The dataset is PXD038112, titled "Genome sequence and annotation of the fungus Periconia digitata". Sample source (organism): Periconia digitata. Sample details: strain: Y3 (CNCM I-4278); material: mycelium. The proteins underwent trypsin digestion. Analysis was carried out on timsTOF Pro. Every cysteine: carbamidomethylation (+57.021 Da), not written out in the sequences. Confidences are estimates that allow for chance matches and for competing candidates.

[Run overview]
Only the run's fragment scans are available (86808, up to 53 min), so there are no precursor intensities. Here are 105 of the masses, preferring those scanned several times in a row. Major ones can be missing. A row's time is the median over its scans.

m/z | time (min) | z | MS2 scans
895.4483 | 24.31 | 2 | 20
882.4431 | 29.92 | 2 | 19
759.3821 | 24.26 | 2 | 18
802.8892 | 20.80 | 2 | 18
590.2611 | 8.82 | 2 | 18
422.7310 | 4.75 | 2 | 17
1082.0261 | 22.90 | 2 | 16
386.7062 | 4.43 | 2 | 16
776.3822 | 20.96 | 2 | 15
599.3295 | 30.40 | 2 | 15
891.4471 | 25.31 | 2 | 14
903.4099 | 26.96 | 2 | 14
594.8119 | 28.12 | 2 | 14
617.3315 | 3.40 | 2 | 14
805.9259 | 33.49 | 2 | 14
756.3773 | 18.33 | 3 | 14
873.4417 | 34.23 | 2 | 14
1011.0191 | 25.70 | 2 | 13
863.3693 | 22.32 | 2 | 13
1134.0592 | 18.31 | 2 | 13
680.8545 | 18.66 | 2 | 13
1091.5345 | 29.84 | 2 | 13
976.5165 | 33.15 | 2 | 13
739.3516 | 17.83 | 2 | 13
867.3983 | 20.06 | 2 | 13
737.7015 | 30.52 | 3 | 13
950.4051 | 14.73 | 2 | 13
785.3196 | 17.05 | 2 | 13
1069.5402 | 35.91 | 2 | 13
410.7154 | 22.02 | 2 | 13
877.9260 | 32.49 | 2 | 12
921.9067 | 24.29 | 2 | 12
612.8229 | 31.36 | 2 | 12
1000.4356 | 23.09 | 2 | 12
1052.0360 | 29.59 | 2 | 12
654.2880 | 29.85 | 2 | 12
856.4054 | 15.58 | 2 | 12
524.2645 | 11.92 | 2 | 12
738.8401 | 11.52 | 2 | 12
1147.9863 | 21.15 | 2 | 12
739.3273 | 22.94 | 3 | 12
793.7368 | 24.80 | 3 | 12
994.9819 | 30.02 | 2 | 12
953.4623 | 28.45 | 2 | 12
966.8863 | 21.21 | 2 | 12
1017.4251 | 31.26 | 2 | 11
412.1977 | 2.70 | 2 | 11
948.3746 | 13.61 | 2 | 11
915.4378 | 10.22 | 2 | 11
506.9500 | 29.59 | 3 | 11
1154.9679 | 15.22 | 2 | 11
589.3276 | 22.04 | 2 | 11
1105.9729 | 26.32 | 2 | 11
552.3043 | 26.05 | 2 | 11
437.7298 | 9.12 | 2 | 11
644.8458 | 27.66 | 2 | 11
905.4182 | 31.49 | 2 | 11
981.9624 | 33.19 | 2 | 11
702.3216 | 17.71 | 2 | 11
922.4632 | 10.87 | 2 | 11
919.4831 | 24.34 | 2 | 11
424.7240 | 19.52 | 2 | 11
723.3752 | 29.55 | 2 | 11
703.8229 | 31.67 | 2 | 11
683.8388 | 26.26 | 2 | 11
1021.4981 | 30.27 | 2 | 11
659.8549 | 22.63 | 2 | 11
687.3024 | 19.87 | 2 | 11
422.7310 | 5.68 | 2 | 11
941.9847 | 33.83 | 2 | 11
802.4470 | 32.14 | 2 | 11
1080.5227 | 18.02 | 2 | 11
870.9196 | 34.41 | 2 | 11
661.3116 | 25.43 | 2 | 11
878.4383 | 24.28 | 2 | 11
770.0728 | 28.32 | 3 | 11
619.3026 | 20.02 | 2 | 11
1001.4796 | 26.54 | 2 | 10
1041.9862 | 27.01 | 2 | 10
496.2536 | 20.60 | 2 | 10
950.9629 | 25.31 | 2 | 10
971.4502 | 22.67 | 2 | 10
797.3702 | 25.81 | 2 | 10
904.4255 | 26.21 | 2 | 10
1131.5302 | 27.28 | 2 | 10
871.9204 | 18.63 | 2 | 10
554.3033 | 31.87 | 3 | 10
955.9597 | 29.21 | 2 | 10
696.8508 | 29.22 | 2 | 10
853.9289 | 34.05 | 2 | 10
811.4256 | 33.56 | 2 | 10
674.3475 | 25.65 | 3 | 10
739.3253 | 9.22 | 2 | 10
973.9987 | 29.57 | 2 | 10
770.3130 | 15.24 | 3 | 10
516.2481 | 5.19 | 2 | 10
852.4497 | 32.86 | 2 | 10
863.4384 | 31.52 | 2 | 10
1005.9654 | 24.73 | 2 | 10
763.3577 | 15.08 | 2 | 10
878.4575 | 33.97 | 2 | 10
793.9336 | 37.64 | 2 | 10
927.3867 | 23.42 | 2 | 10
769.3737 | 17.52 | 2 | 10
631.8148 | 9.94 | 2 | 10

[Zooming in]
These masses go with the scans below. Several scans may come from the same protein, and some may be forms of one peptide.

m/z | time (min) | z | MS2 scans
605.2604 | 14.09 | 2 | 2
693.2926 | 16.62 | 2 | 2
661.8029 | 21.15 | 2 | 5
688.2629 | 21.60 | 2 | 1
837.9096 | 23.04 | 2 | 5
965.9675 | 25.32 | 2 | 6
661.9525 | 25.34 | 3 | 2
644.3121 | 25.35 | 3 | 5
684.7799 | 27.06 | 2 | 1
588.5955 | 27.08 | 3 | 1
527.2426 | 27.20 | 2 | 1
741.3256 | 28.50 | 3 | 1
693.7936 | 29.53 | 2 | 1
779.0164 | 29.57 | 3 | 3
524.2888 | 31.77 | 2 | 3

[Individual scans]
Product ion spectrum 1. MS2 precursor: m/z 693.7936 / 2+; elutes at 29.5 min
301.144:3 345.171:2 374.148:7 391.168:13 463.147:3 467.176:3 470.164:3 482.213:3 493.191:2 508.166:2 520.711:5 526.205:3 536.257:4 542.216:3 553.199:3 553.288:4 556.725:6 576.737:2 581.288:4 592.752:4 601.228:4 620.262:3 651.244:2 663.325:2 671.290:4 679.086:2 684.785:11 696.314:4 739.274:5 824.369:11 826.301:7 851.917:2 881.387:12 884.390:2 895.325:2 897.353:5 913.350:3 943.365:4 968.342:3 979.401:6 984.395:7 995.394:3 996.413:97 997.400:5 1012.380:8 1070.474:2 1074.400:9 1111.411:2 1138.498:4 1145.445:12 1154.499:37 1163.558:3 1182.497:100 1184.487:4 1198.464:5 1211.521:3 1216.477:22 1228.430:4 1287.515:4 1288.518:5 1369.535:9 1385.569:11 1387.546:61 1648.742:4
Suggested sequence: VAAAMHDQGDWW, probability 99%
Source protein: Glutamate dehydrogenase (PDIGIT_LOCUS11818, A0A9W4UM32)
Marked peaks: 553.29 a6, 581.29 b6, 684.79 parent-H2O++, 696.31 b7, 824.37 b8, 881.39 b9, 943.37 y7, 979.40 b10-NH3, 996.41 b10, 1074.40 y8, 1145.45 y9, 1154.50 a11, 1182.50 b11, 1198.46 y10-H2O, 1216.48 y10, 1287.52 y11, 1288.52 y11 13C

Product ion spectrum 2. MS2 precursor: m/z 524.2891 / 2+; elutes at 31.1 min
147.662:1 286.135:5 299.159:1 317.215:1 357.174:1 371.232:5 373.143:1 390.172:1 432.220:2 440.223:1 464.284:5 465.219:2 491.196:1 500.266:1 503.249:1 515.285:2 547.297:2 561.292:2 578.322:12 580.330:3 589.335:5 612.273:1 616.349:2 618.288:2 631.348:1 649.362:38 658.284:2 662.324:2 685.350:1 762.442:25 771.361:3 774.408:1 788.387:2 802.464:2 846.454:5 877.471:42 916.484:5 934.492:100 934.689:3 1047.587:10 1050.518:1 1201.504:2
Suggested sequence: IGDLANFGLK, probability 99%
Source protein: Ammonium transporter (PDIGIT_LOCUS15348, A0A9W4UU70)
Marked peaks: 286.14 b3, 317.22 y3, 357.17 internal-GDLA, 390.17 internal-ANFG, 432.22 internal-NFGL, 464.28 y4, 515.29 parent-H2O++, 561.29 y5-NH3, 578.32 y5, 649.36 y6, 762.44 y7, 771.36 b8-NH3, 788.39 b8, 877.47 y8, 916.48 y9-H2O, 934.49 y9

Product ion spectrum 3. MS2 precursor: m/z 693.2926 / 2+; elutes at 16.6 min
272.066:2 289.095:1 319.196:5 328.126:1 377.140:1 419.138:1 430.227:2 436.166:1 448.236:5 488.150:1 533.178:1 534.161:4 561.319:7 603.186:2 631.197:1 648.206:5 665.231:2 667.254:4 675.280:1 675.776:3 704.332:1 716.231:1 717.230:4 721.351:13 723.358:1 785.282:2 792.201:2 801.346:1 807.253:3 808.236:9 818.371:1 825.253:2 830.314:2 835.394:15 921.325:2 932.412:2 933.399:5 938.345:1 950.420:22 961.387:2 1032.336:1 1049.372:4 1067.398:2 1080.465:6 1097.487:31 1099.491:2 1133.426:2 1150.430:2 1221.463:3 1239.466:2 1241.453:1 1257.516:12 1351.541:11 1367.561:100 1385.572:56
Suggested sequence: QCFDNCLETAK, probability 99%
Source protein: Glutamate dehydrogenase (PDIGIT_LOCUS11818, A0A9W4UM32)
Marked peaks: 272.07 b2-NH3, 289.10 b2, 319.20 y3, 419.14 b3-NH3, 430.23 y4-H2O, 436.17 b3, 448.24 y4, 533.18 b4-H2O, 534.16 b4-NH3, 561.32 y5, 648.21 b5-NH3, 665.23 b5, 721.35 y6, 807.25 b6-H2O, 808.24 b6-NH3, 818.37 y7-NH3, 825.25 b6, 835.39 y7, 921.33 b7-NH3, 932.41 y8-H2O, 933.40 y8-NH3, 938.35 b7, 950.42 y8, 1049.37 b8-H2O, 1080.47 y9-NH3, 1097.49 y9, 1150.43 b9-H2O, 1221.46 b10-H2O, 1239.47 b10, 1257.52 y10, 1385.57 parent

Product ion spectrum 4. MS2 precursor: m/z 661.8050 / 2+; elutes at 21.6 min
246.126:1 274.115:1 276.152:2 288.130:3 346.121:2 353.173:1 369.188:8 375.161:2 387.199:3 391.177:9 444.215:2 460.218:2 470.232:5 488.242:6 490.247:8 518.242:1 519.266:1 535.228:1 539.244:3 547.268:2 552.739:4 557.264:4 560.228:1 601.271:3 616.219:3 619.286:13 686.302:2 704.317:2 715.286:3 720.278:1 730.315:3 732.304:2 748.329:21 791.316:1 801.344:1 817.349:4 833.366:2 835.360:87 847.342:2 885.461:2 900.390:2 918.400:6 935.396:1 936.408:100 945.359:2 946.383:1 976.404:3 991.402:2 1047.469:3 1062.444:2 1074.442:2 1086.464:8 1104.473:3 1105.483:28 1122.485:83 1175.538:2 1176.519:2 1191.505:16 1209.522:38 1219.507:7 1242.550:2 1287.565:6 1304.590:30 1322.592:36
Suggested sequence: LSWTSEEVDEK, probability 99%
Source protein: Glutamate dehydrogenase (PDIGIT_LOCUS11818, A0A9W4UM32)
Marked peaks: 274.12 internal-SW, 276.15 y2, 288.13 internal-WT, 346.12 internal-SEE, 369.19 b3-H2O, 375.16 internal-SWT, 387.20 b3, 391.18 y3, 470.23 b4-H2O, 488.24 b4, 490.25 y4, 552.74 y9-H2O++, 557.26 b5-H2O, 601.27 y5-H2O, 619.29 y5, 686.30 b6-H2O, 704.32 b6, 730.32 y6-H2O, 748.33 y6, 817.35 y7-H2O, 833.37 b7, 835.36 y7, 918.40 y8-H2O, 936.41 y8, 1047.47 b9, 1104.47 y9-H2O, 1122.49 y9, 1191.51 y10-H2O, 1209.52 y10, 1322.59 parent

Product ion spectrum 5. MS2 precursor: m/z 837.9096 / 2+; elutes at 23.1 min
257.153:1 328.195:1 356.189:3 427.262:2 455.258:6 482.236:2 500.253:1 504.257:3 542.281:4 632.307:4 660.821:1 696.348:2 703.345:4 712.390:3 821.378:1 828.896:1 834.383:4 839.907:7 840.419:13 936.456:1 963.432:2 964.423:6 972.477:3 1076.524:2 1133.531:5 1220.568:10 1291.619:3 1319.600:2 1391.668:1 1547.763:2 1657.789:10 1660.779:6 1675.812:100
Suggested sequence: AGGVAVSGLEMAQNSQR, probability 99%
Source protein: Glutamate dehydrogenase (PDIGIT_LOCUS11818, A0A9W4UM32)
Marked peaks: 328.20 a5, 356.19 b5, 427.26 a6, 455.26 b6, 504.26 y4, 542.28 b7, 632.31 y5, 703.35 y6, 712.39 b9, 828.90 parent-H2O++, 834.38 y7, 963.43 y8, 972.48 b11, 1076.52 y9, 1133.53 y10, 1220.57 y11

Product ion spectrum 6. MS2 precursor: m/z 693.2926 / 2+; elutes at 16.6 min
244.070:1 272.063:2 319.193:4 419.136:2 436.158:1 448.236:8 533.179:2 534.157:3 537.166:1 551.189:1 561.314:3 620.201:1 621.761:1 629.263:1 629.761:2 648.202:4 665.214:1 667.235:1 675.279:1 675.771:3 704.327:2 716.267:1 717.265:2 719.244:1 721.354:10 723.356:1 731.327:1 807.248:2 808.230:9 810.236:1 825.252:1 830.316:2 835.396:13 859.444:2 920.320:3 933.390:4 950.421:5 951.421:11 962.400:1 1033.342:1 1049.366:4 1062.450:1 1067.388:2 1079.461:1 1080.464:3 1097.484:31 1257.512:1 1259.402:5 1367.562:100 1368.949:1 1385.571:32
The same precursor as scan 3 and at about the same time. Recurring here: scan 3's y3, y4, y5, y6, y7, y8, y9 and y10.
Suggested sequence: QCFDNCLETAK, probability 99%
Source protein: Glutamate dehydrogenase (PDIGIT_LOCUS11818, A0A9W4UM32)
Marked peaks: 272.06 b2-NH3, 319.19 y3, 419.14 b3-NH3, 436.16 b3, 448.24 y4, 533.18 b4-H2O, 534.16 b4-NH3, 551.19 b4, 561.31 y5, 629.26 y10++, 648.20 b5-NH3, 704.33 y6-NH3, 721.35 y6, 807.25 b6-H2O, 808.23 b6-NH3, 825.25 b6, 835.40 y7, 920.32 b7-H2O, 933.39 y8-NH3, 950.42 y8, 1049.37 b8-H2O, 1067.39 b8, 1079.46 y9-H2O, 1080.46 y9-NH3, 1097.48 y9, 1257.51 y10, 1385.57 parent

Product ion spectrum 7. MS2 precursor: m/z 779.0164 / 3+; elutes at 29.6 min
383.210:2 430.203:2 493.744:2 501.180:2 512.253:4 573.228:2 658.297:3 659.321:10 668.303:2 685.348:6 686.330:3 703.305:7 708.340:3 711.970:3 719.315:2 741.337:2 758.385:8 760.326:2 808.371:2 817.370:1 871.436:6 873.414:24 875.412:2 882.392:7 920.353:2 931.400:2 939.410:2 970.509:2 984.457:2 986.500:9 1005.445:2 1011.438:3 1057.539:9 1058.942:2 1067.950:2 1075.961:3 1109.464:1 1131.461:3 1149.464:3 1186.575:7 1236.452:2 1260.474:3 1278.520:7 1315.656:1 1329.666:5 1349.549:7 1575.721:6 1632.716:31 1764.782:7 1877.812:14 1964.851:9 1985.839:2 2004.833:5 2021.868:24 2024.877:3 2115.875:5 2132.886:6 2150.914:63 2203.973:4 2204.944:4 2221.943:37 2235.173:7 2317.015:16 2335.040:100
Suggested sequence: IAEGSNMGCTQEAIDVFEAHR, probability 99%
Source protein: Glutamate dehydrogenase (PDIGIT_LOCUS11818, A0A9W4UM32)
Marked peaks: 383.21 y3, 512.25 y4, 659.32 y5, 703.31 b7, 708.34 y12++, 758.39 y6, 760.33 b8, 873.41 y7, 882.39 y15++, 920.35 b9, 939.41 y16++, 986.50 y8, 1011.44 y18++, 1057.54 y9, 1075.96 y19++, 1131.46 b11-H2O, 1149.46 b11, 1186.58 y10, 1260.47 b12-H2O, 1349.55 b13, 1575.72 y13, 1632.72 y14, 1877.81 y16, 1964.85 y17, 2004.83 y18-NH3, 2021.87 y18, 2132.89 y19-H2O, 2150.91 y19, 2204.94 y20-NH3, 2221.94 y20, 2335.04 parent

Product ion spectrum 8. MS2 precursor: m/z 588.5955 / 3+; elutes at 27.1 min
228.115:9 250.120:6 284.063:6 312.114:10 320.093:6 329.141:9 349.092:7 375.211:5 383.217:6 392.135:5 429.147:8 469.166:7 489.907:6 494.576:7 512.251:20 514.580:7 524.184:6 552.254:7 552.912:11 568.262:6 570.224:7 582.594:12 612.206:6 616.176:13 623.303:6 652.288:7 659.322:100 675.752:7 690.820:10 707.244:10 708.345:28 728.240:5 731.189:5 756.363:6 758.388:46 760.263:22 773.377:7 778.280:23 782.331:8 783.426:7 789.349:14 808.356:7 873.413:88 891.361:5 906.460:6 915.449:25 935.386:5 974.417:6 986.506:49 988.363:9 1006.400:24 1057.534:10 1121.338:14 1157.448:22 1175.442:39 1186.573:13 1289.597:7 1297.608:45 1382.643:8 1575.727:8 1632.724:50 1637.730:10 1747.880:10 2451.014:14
Compared with scan 7, this peptide measures about 571.26 Da lighter. Shared peaks include that scan's y6, y7, y8, y9, y10, y12++, y13 and y14. Shifted by that mass: that scan's b9 to 349.09 (b3 here), b13 to 778.28 (b7 here).
Suggested sequence: MGCTQEAIDVFEAHR, probability 99%
Source protein: Glutamate dehydrogenase (PDIGIT_LOCUS11818, A0A9W4UM32)
Marked peaks: 329.14 internal-QEA, 349.09 b3, 383.22 y3, 512.25 y4, 582.59 parent-H2O+++, 659.32 y5, 707.24 b6, 708.35 y12++, 758.39 y6, 760.26 b7-H2O, 778.28 b7, 808.36 y14-NH3++, 873.41 y7, 891.36 b8, 986.51 y8, 988.36 b9-H2O, 1006.40 b9, 1057.53 y9, 1186.57 y10, 1297.61 y11-NH3, 1575.73 y13, 1632.72 y14

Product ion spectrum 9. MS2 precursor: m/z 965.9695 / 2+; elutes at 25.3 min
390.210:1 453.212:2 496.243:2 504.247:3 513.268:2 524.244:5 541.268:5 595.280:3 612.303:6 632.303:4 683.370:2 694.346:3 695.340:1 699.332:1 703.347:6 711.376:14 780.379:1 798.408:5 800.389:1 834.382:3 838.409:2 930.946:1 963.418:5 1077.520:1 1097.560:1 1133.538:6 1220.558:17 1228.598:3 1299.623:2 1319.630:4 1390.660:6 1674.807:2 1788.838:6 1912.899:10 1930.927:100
Compared with scan 5, the neutral mass is about 256.12 Da heavier. Shared peaks include scan 5's y4, y5, y6, y7, y8, y10 and y11. Shifted by that mass: scan 5's b5 to 612.30 (b8 here), b6 to 711.38 (b9 here), b7 to 798.41 (b10 here), b11 to 1228.60 (b14 here).
Suggested sequence: AANAGGVAVSGLEMAQNSQR, probability 99%
Source protein: Glutamate dehydrogenase (PDIGIT_LOCUS11818, A0A9W4UM32)
Marked peaks: 390.21 y3, 504.25 y4, 524.24 b7-NH3, 541.27 b7, 595.28 b8-NH3, 612.30 b8, 632.30 y5, 694.35 b9-NH3, 703.35 y6, 711.38 b9, 780.38 b10-H2O, 798.41 b10, 834.38 y7, 838.41 b11-NH3, 963.42 y8, 1097.56 b13, 1133.54 y10, 1220.56 y11, 1228.60 b14, 1299.62 b15, 1319.63 y12, 1390.66 y13, 1674.81 y17, 1788.84 y18, 1930.93 parent

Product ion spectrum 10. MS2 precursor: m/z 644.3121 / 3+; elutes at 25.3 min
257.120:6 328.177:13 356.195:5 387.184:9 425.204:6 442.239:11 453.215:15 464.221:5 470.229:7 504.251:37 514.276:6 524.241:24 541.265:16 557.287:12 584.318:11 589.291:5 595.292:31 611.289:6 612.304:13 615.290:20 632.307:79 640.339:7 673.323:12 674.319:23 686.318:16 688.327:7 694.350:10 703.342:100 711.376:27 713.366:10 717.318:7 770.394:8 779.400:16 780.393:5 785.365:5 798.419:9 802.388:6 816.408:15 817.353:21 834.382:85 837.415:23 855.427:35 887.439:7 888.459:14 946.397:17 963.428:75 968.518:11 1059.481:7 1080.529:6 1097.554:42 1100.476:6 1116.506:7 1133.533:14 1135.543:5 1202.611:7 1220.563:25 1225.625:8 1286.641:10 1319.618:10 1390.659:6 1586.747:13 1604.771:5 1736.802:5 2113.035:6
The same neutral mass as scan 9, at another charge and at about the same time. The peaks in common include that scan's y5, y6, y7, y8, y10, y11, y12 and y13.
Suggested sequence: AANAGGVAVSGLEMAQNSQR, probability 99%
Source protein: Glutamate dehydrogenase (PDIGIT_LOCUS11818, A0A9W4UM32)
Marked peaks: 257.12 b3, 387.18 internal-SGLE, 504.25 y4, 524.24 b7-NH3, 541.27 b7, 612.30 b8, 615.29 y5-NH3, 632.31 y5, 686.32 y6-NH3, 694.35 b9-NH3, 703.34 y6, 711.38 b9, 780.39 b10-H2O, 798.42 b10, 802.39 y16++, 817.35 y7-NH3, 834.38 y7, 837.42 b11-H2O, 855.43 b11, 946.40 y8-NH3, 963.43 y8, 968.52 b12, 1059.48 y9-NH3, 1080.53 b13-NH3, 1097.55 b13, 1116.51 y10-NH3, 1133.53 y10, 1220.56 y11, 1319.62 y12, 1390.66 y13, 1586.75 y16-NH3

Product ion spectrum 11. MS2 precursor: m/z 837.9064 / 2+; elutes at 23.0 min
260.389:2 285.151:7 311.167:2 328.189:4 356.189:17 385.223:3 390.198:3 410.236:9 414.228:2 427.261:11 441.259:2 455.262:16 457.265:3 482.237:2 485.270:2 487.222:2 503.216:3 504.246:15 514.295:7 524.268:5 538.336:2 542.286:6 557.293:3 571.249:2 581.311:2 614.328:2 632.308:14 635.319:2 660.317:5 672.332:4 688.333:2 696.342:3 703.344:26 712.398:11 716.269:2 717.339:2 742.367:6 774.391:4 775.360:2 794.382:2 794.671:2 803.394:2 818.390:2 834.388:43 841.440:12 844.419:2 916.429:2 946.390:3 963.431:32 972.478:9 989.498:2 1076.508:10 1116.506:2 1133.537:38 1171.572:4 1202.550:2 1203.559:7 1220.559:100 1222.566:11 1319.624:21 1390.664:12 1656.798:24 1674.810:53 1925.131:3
The same precursor as scan 5 and at about the same time. Recurring here: scan 5's y4, y5, y6, y7, y8, y9, y10 and y11.
Suggested sequence: AGGVAVSGLEMAQNSQR, probability 99%
Source protein: Glutamate dehydrogenase (PDIGIT_LOCUS11818, A0A9W4UM32)
Marked peaks: 285.15 b4, 356.19 b5, 427.26 a6, 455.26 b6, 487.22 y4-NH3, 504.25 y4, 514.30 a7, 542.29 b7, 581.31 b8-H2O, 632.31 y5, 660.32 y12++, 703.34 y6, 712.40 b9, 834.39 y7, 841.44 b10, 946.39 y8-NH3, 963.43 y8, 972.48 b11, 1076.51 y9, 1116.51 y10-NH3, 1133.54 y10, 1171.57 b13, 1202.55 y11-H2O, 1203.56 y11-NH3, 1220.56 y11, 1319.62 y12, 1390.66 y13, 1674.81 parent

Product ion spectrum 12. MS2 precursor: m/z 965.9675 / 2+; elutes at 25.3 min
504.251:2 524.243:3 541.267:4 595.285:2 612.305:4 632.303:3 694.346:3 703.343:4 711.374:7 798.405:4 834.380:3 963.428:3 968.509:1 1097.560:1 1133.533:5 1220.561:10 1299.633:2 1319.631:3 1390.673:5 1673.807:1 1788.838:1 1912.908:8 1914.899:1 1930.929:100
Same precursor as scan 9 and at about the same time. Shared peaks include that scan's y6, y7, y8, y10, y11, y12, y13 and y18.
Suggested sequence: AANAGGVAVSGLEMAQNSQR, probability 99%
Source protein: Glutamate dehydrogenase (PDIGIT_LOCUS11818, A0A9W4UM32)
Marked peaks: 504.25 y4, 524.24 b7-NH3, 541.27 b7, 595.29 b8-NH3, 612.31 b8, 632.30 y5, 694.35 b9-NH3, 703.34 y6, 711.37 b9, 798.41 b10, 834.38 y7, 963.43 y8, 968.51 b12, 1097.56 b13, 1133.53 y10, 1220.56 y11, 1299.63 b15, 1319.63 y12, 1390.67 y13, 1788.84 y18, 1930.93 parent

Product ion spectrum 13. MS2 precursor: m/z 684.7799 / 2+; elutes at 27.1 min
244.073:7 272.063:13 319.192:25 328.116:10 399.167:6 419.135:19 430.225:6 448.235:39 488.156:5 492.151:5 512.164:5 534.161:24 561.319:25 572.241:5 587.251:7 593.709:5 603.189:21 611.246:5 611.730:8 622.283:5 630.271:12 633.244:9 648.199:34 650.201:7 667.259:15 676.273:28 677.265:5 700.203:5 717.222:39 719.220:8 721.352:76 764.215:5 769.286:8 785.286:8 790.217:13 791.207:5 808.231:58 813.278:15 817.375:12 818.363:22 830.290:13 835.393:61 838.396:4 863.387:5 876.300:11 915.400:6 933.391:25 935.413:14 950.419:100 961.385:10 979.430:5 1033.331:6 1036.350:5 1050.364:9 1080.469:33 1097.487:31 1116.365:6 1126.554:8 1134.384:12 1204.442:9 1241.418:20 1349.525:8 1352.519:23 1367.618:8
Compared with scan 3, the neutral mass is about 17.03 Da lighter. Shared peaks include that scan's y3, y4, y5, y6, y7, y8 and y9. Shifted by that mass: scan 3's b2 to 272.06, b3 to 419.14, b5 to 648.20, b6 to 808.23.
Suggested sequence: [Gln->pyro-Glu]-QCFDNCLETAK, probability 99%
Source protein: Glutamate dehydrogenase (PDIGIT_LOCUS11818, A0A9W4UM32)
Marked peaks: 244.07 a2, 272.06 b2, 319.19 y3, 419.14 b3, 430.23 y4-H2O, 448.24 y4, 534.16 b4, 561.32 y5, 648.20 b5, 676.27 parent-NH3++, 721.35 y6, 790.22 b6-H2O, 791.21 b6-NH3, 808.23 b6, 817.38 y7-H2O, 818.36 y7-NH3, 835.39 y7, 933.39 y8-NH3, 950.42 y8, 1033.33 b8-NH3, 1050.36 b8, 1080.47 y9-NH3, 1097.49 y9, 1134.38 b9-NH3, 1204.44 b10-H2O

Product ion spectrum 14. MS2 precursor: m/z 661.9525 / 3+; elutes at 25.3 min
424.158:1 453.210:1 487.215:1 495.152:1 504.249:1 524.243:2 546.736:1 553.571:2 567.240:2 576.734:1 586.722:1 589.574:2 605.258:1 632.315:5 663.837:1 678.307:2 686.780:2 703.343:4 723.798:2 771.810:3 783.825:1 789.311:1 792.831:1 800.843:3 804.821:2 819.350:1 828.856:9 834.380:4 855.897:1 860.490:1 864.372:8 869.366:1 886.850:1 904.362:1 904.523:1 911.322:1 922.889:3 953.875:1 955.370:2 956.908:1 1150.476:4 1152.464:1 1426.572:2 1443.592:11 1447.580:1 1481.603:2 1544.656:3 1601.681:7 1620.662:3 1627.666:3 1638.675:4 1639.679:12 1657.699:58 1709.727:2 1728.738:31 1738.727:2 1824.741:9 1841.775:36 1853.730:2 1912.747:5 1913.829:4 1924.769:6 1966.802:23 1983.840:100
Relative to scan 9, this peptide measures about 52.91 Da heavier. The peaks in common include that scan's y4, y5, y6 and y7. Shifted by that mass: that scan's b13 to 1150.48, y13 to 1443.59, y18 to 1841.78.
Suggested sequence: AANAGGVAVSGLEMAQNSQR with an iron(III) ion in place of three protons (+52.911 Da); the site is not settled, probability 90%
Source protein: Glutamate dehydrogenase (PDIGIT_LOCUS11818, A0A9W4UM32)
Marked peaks: 504.25 y4, 524.24 b7-NH3, 632.32 y5, 686.78 y12++, 703.34 y6, 828.86 y16++, 834.38 y7, 864.37 y17++, 956.91 y19++, 1150.48 b13, 1426.57 y13-NH3, 1443.59 y13, 1638.68 y16-H2O, 1639.68 y16-NH3, 1709.73 y17-H2O, 1824.74 y18-NH3, 1841.78 y18

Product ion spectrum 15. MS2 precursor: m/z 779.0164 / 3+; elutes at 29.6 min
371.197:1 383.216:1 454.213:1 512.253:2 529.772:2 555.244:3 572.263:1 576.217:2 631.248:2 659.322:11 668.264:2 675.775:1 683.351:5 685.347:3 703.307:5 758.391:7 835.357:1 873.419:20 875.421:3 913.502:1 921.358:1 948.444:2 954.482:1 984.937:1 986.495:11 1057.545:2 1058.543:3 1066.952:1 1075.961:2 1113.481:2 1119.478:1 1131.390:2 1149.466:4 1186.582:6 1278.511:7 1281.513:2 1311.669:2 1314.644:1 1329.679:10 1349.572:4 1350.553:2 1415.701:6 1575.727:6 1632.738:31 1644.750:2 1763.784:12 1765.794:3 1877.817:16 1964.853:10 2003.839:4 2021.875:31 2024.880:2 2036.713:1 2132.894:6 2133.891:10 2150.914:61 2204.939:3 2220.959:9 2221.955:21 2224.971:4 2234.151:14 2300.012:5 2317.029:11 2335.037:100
Same precursor as scan 7 and at about the same time. The peaks in common include scan 7's y13, y14, y16, y17, y18, y19, y19++ and y20.
Suggested sequence: IAEGSNMGCTQEAIDVFEAHR, probability 99%
Source protein: Glutamate dehydrogenase (PDIGIT_LOCUS11818, A0A9W4UM32)
Marked peaks: 371.20 b4, 383.22 y3, 512.25 y4, 555.24 b6-NH3, 572.26 b6, 659.32 y5, 703.31 b7, 758.39 y6, 873.42 y7, 986.50 y8, 1057.55 y9, 1066.95 y19-H2O++, 1075.96 y19++, 1149.47 b11, 1186.58 y10, 1278.51 b12, 1314.64 y11, 1415.70 y12, 1575.73 y13, 1632.74 y14, 1763.78 y15, 1877.82 y16, 1964.85 y17, 2003.84 y18-H2O, 2021.88 y18, 2132.89 y19-H2O, 2133.89 y19-NH3, 2150.91 y19, 2204.94 y20-NH3, 2221.96 y20, 2335.04 parent

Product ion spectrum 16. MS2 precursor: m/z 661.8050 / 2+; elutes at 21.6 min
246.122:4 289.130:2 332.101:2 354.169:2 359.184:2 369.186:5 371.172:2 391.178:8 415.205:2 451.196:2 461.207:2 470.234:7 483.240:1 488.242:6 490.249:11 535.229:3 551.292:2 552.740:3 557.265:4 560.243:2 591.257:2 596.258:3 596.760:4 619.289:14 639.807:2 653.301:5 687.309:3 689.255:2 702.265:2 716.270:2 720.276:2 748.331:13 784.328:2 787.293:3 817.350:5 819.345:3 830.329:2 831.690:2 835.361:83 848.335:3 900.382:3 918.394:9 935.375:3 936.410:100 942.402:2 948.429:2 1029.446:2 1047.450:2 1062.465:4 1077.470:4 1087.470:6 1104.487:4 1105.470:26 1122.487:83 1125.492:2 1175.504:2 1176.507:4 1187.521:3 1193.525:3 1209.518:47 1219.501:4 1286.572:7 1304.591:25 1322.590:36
The same precursor as scan 4 and at about the same time. Shared peaks include scan 4's y3, y4, y5, y6, y7, y8, y9 and y10.
Suggested sequence: LSWTSEEVDEK, probability 99%
Source protein: Glutamate dehydrogenase (PDIGIT_LOCUS11818, A0A9W4UM32)
Marked peaks: 369.19 b3-H2O, 391.18 y3, 470.23 b4-H2O, 488.24 b4, 490.25 y4, 552.74 y9-H2O++, 557.27 b5-H2O, 596.26 y10-H2O++, 619.29 y5, 748.33 y6, 817.35 y7-H2O, 835.36 y7, 918.39 y8-H2O, 936.41 y8, 1029.45 b9-H2O, 1047.45 b9, 1105.47 y9-NH3, 1122.49 y9, 1176.51 b10, 1209.52 y10

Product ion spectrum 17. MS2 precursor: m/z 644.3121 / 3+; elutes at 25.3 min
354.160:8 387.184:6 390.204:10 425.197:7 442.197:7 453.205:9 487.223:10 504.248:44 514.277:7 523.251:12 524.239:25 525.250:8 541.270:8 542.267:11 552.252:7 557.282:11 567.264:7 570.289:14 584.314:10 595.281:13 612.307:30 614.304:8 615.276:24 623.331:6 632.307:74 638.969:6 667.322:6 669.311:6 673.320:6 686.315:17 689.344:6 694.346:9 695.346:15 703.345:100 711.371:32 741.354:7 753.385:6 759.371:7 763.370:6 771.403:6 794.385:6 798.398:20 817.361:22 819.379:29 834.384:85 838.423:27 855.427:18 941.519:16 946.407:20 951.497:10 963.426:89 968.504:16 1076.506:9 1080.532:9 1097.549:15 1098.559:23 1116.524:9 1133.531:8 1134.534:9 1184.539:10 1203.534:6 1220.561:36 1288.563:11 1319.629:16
The same precursor as scan 10 and at about the same time. The peaks in common include that scan's y4, y5, y6, y7, y8, y10, y11 and y12.
Suggested sequence: AANAGGVAVSGLEMAQNSQR, probability 99%
Source protein: Glutamate dehydrogenase (PDIGIT_LOCUS11818, A0A9W4UM32)
Marked peaks: 387.18 internal-SGLE, 390.20 y3, 442.20 b6, 487.22 y4-NH3, 504.25 y4, 524.24 b7-NH3, 541.27 b7, 567.26 y10++, 584.31 a8, 595.28 b8-NH3, 612.31 b8, 614.30 y5-H2O, 615.28 y5-NH3, 632.31 y5, 686.32 y6-NH3, 694.35 b9-NH3, 703.35 y6, 711.37 b9, 798.40 b10, 817.36 y7-NH3, 834.38 y7, 855.43 b11, 946.41 y8-NH3, 963.43 y8, 968.50 b12, 1076.51 y9, 1080.53 b13-NH3, 1097.55 b13, 1133.53 y10, 1134.53 y10 13C, 1203.53 y11-NH3, 1220.56 y11, 1319.63 y12

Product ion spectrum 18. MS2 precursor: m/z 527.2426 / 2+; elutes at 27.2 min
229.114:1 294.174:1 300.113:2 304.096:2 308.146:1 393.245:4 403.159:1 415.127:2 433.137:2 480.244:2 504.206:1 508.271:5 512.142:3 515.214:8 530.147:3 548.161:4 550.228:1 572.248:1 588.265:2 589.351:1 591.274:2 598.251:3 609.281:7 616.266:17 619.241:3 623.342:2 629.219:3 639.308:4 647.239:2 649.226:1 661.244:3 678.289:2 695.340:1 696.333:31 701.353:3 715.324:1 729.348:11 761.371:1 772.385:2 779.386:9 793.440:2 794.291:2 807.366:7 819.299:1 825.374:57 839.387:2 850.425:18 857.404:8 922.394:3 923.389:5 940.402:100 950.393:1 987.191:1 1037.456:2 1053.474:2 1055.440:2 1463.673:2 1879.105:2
Suggested sequence: IDEGMDVFK, probability 99%
Source protein: Ammonium transporter (PDIGIT_LOCUS15348, A0A9W4UU70)
Marked peaks: 229.11 b2, 294.17 y2, 393.25 y3, 403.16 internal-GMDV, 433.14 internal-DEGM, 508.27 y4, 639.31 y5, 661.24 b6, 696.33 y6, 807.37 y7-H2O, 825.37 y7, 922.39 y8-H2O, 940.40 y8
Probable co-eluting peptide: RQDDTIAGIEGEFK, charge 3, m/z 526.92; its peaks: 480.24 y4, 515.21 b4, 609.28 y5, 616.27 b5, 729.35 b6, 779.39 y7, 850.43 y8, 857.40 b8

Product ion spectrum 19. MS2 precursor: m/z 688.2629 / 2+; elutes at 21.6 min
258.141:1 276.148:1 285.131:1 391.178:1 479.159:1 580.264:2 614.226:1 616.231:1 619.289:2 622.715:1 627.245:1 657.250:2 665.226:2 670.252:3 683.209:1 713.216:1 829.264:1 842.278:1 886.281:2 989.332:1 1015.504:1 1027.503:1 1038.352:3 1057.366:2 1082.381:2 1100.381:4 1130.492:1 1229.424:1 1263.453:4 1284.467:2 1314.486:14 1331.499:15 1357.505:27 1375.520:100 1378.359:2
Suggested sequence: LSWTSEEVDEK + an iron(III) ion in place of three protons (+52.911 Da) (site open), probability 40%
Source protein: Glutamate dehydrogenase (PDIGIT_LOCUS11818, A0A9W4UM32), if the peptide is right
Marked peaks: 258.14 y2-H2O, 391.18 y3, 619.29 y5, 622.72 y10-H2O++, 886.28 b7, 989.33 y8, 1082.38 b9-H2O, 1100.38 b9, 1229.42 b10, 1375.52 parent

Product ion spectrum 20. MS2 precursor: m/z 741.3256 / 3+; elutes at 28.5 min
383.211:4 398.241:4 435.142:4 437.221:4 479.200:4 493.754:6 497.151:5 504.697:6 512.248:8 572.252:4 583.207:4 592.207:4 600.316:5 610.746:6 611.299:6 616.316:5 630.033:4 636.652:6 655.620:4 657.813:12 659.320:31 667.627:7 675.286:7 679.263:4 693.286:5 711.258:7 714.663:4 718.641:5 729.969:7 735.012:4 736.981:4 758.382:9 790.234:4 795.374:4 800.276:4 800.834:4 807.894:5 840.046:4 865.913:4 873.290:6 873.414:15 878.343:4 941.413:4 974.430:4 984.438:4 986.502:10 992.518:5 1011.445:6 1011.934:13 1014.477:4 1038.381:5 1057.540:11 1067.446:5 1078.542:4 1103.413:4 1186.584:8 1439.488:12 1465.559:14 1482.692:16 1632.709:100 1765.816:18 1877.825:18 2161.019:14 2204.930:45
Against scan 7, this peptide measures about 113.07 Da lighter. The peaks in common include scan 7's y5, y6, y7, y8, y9, y10, y16 and y18++.
Suggested sequence: AEGSNMGCTQEAIDVFEAHR, probability 99%
Source protein: Glutamate dehydrogenase (PDIGIT_LOCUS11818, A0A9W4UM32)
Marked peaks: 383.21 y3, 437.22 y7++, 493.75 y8++, 512.25 y4, 655.62 y17+++, 657.81 y11++, 659.32 y5, 758.38 y6, 790.23 b8-NH3, 873.41 y7, 974.43 y17-NH3++, 986.50 y8, 1011.45 y18++, 1057.54 y9, 1067.45 y19-NH3++, 1186.58 y10, 1877.83 y16

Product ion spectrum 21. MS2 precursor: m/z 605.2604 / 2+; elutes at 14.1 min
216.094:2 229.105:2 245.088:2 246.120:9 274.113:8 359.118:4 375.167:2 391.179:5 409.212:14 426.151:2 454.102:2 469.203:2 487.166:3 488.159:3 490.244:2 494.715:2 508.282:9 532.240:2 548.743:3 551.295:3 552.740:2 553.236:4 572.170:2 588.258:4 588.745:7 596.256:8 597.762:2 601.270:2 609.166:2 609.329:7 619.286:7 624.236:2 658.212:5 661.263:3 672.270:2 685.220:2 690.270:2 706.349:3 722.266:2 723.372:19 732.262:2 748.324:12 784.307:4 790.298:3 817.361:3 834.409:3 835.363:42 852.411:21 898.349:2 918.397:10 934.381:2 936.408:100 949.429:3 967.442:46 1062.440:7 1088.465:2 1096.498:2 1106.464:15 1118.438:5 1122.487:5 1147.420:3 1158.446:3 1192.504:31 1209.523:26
Relative to scan 4, the neutral mass is about 113.09 Da lighter. The peaks in common include scan 4's y3, y4, y5, y6, y7, y8 and y9. Shifted by that mass: scan 4's b3 to 274.11 (b2 here), b9 to 934.38 (b8 here).
Suggested sequence: SWTSEEVDEK, probability 99%
Source protein: Glutamate dehydrogenase (PDIGIT_LOCUS11818, A0A9W4UM32)
Marked peaks: 246.12 a2, 274.11 b2, 375.17 b3, 391.18 y3, 490.24 y4, 552.74 y9-H2O++, 553.24 y9-NH3++, 596.26 parent-H2O++, 601.27 y5-H2O, 619.29 y5, 748.32 y6, 817.36 y7-H2O, 835.36 y7, 918.40 y8-H2O, 934.38 b8, 936.41 y8, 1122.49 y9, 1209.52 parent

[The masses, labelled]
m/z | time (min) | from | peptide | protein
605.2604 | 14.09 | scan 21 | SWTSEEVDEK | Glutamate dehydrogenase (A0A9W4UM32)
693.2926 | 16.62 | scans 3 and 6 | QCFDNCLETAK | Glutamate dehydrogenase (A0A9W4UM32)
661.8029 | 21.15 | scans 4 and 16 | LSWTSEEVDEK | Glutamate dehydrogenase (A0A9W4UM32)
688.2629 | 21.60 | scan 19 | LSWTSEEVDEK, carrying an iron(III) ion in place of three protons (+52.911 Da) at an undetermined site (only a guess) | Glutamate dehydrogenase (A0A9W4UM32), if the peptide is right
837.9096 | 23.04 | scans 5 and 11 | AGGVAVSGLEMAQNSQR | Glutamate dehydrogenase (A0A9W4UM32)
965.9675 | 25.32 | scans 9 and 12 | AANAGGVAVSGLEMAQNSQR | Glutamate dehydrogenase (A0A9W4UM32)
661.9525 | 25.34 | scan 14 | AANAGGVAVSGLEMAQNSQR with an iron(III) ion in place of three protons (+52.911 Da) (unlocalised) | Glutamate dehydrogenase (A0A9W4UM32)
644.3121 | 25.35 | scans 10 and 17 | AANAGGVAVSGLEMAQNSQR | Glutamate dehydrogenase (A0A9W4UM32)
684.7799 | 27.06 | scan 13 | [Gln->pyro-Glu]-QCFDNCLETAK | Glutamate dehydrogenase (A0A9W4UM32)
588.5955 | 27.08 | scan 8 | MGCTQEAIDVFEAHR | Glutamate dehydrogenase (A0A9W4UM32)
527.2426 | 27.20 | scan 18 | IDEGMDVFK | Ammonium transporter (A0A9W4UU70)
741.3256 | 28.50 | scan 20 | AEGSNMGCTQEAIDVFEAHR | Glutamate dehydrogenase (A0A9W4UM32)
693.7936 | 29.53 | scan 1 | VAAAMHDQGDWW | Glutamate dehydrogenase (A0A9W4UM32)
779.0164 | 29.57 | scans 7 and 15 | IAEGSNMGCTQEAIDVFEAHR | Glutamate dehydrogenase (A0A9W4UM32)
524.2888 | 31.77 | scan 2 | IGDLANFGLK | Ammonium transporter (A0A9W4UU70)

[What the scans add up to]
- Scans 1, 3, 4, 5, 6, 7, 8, 9, 10, 11, 12, 13, 14, 15, 16, 17, 20 and 21: 9 peptides of Glutamate dehydrogenase (PDIGIT_LOCUS11818, A0A9W4UM32). These scans cover residues 333-353, 368-398, 405-415 and 440-451 of its 451 residues. Scan 19 may belong here too.
- Scans 2 and 18: 2 peptides of Ammonium transporter (PDIGIT_LOCUS15348, A0A9W4UU70). These scans cover residues 102-111 and 339-347 of its 476 residues.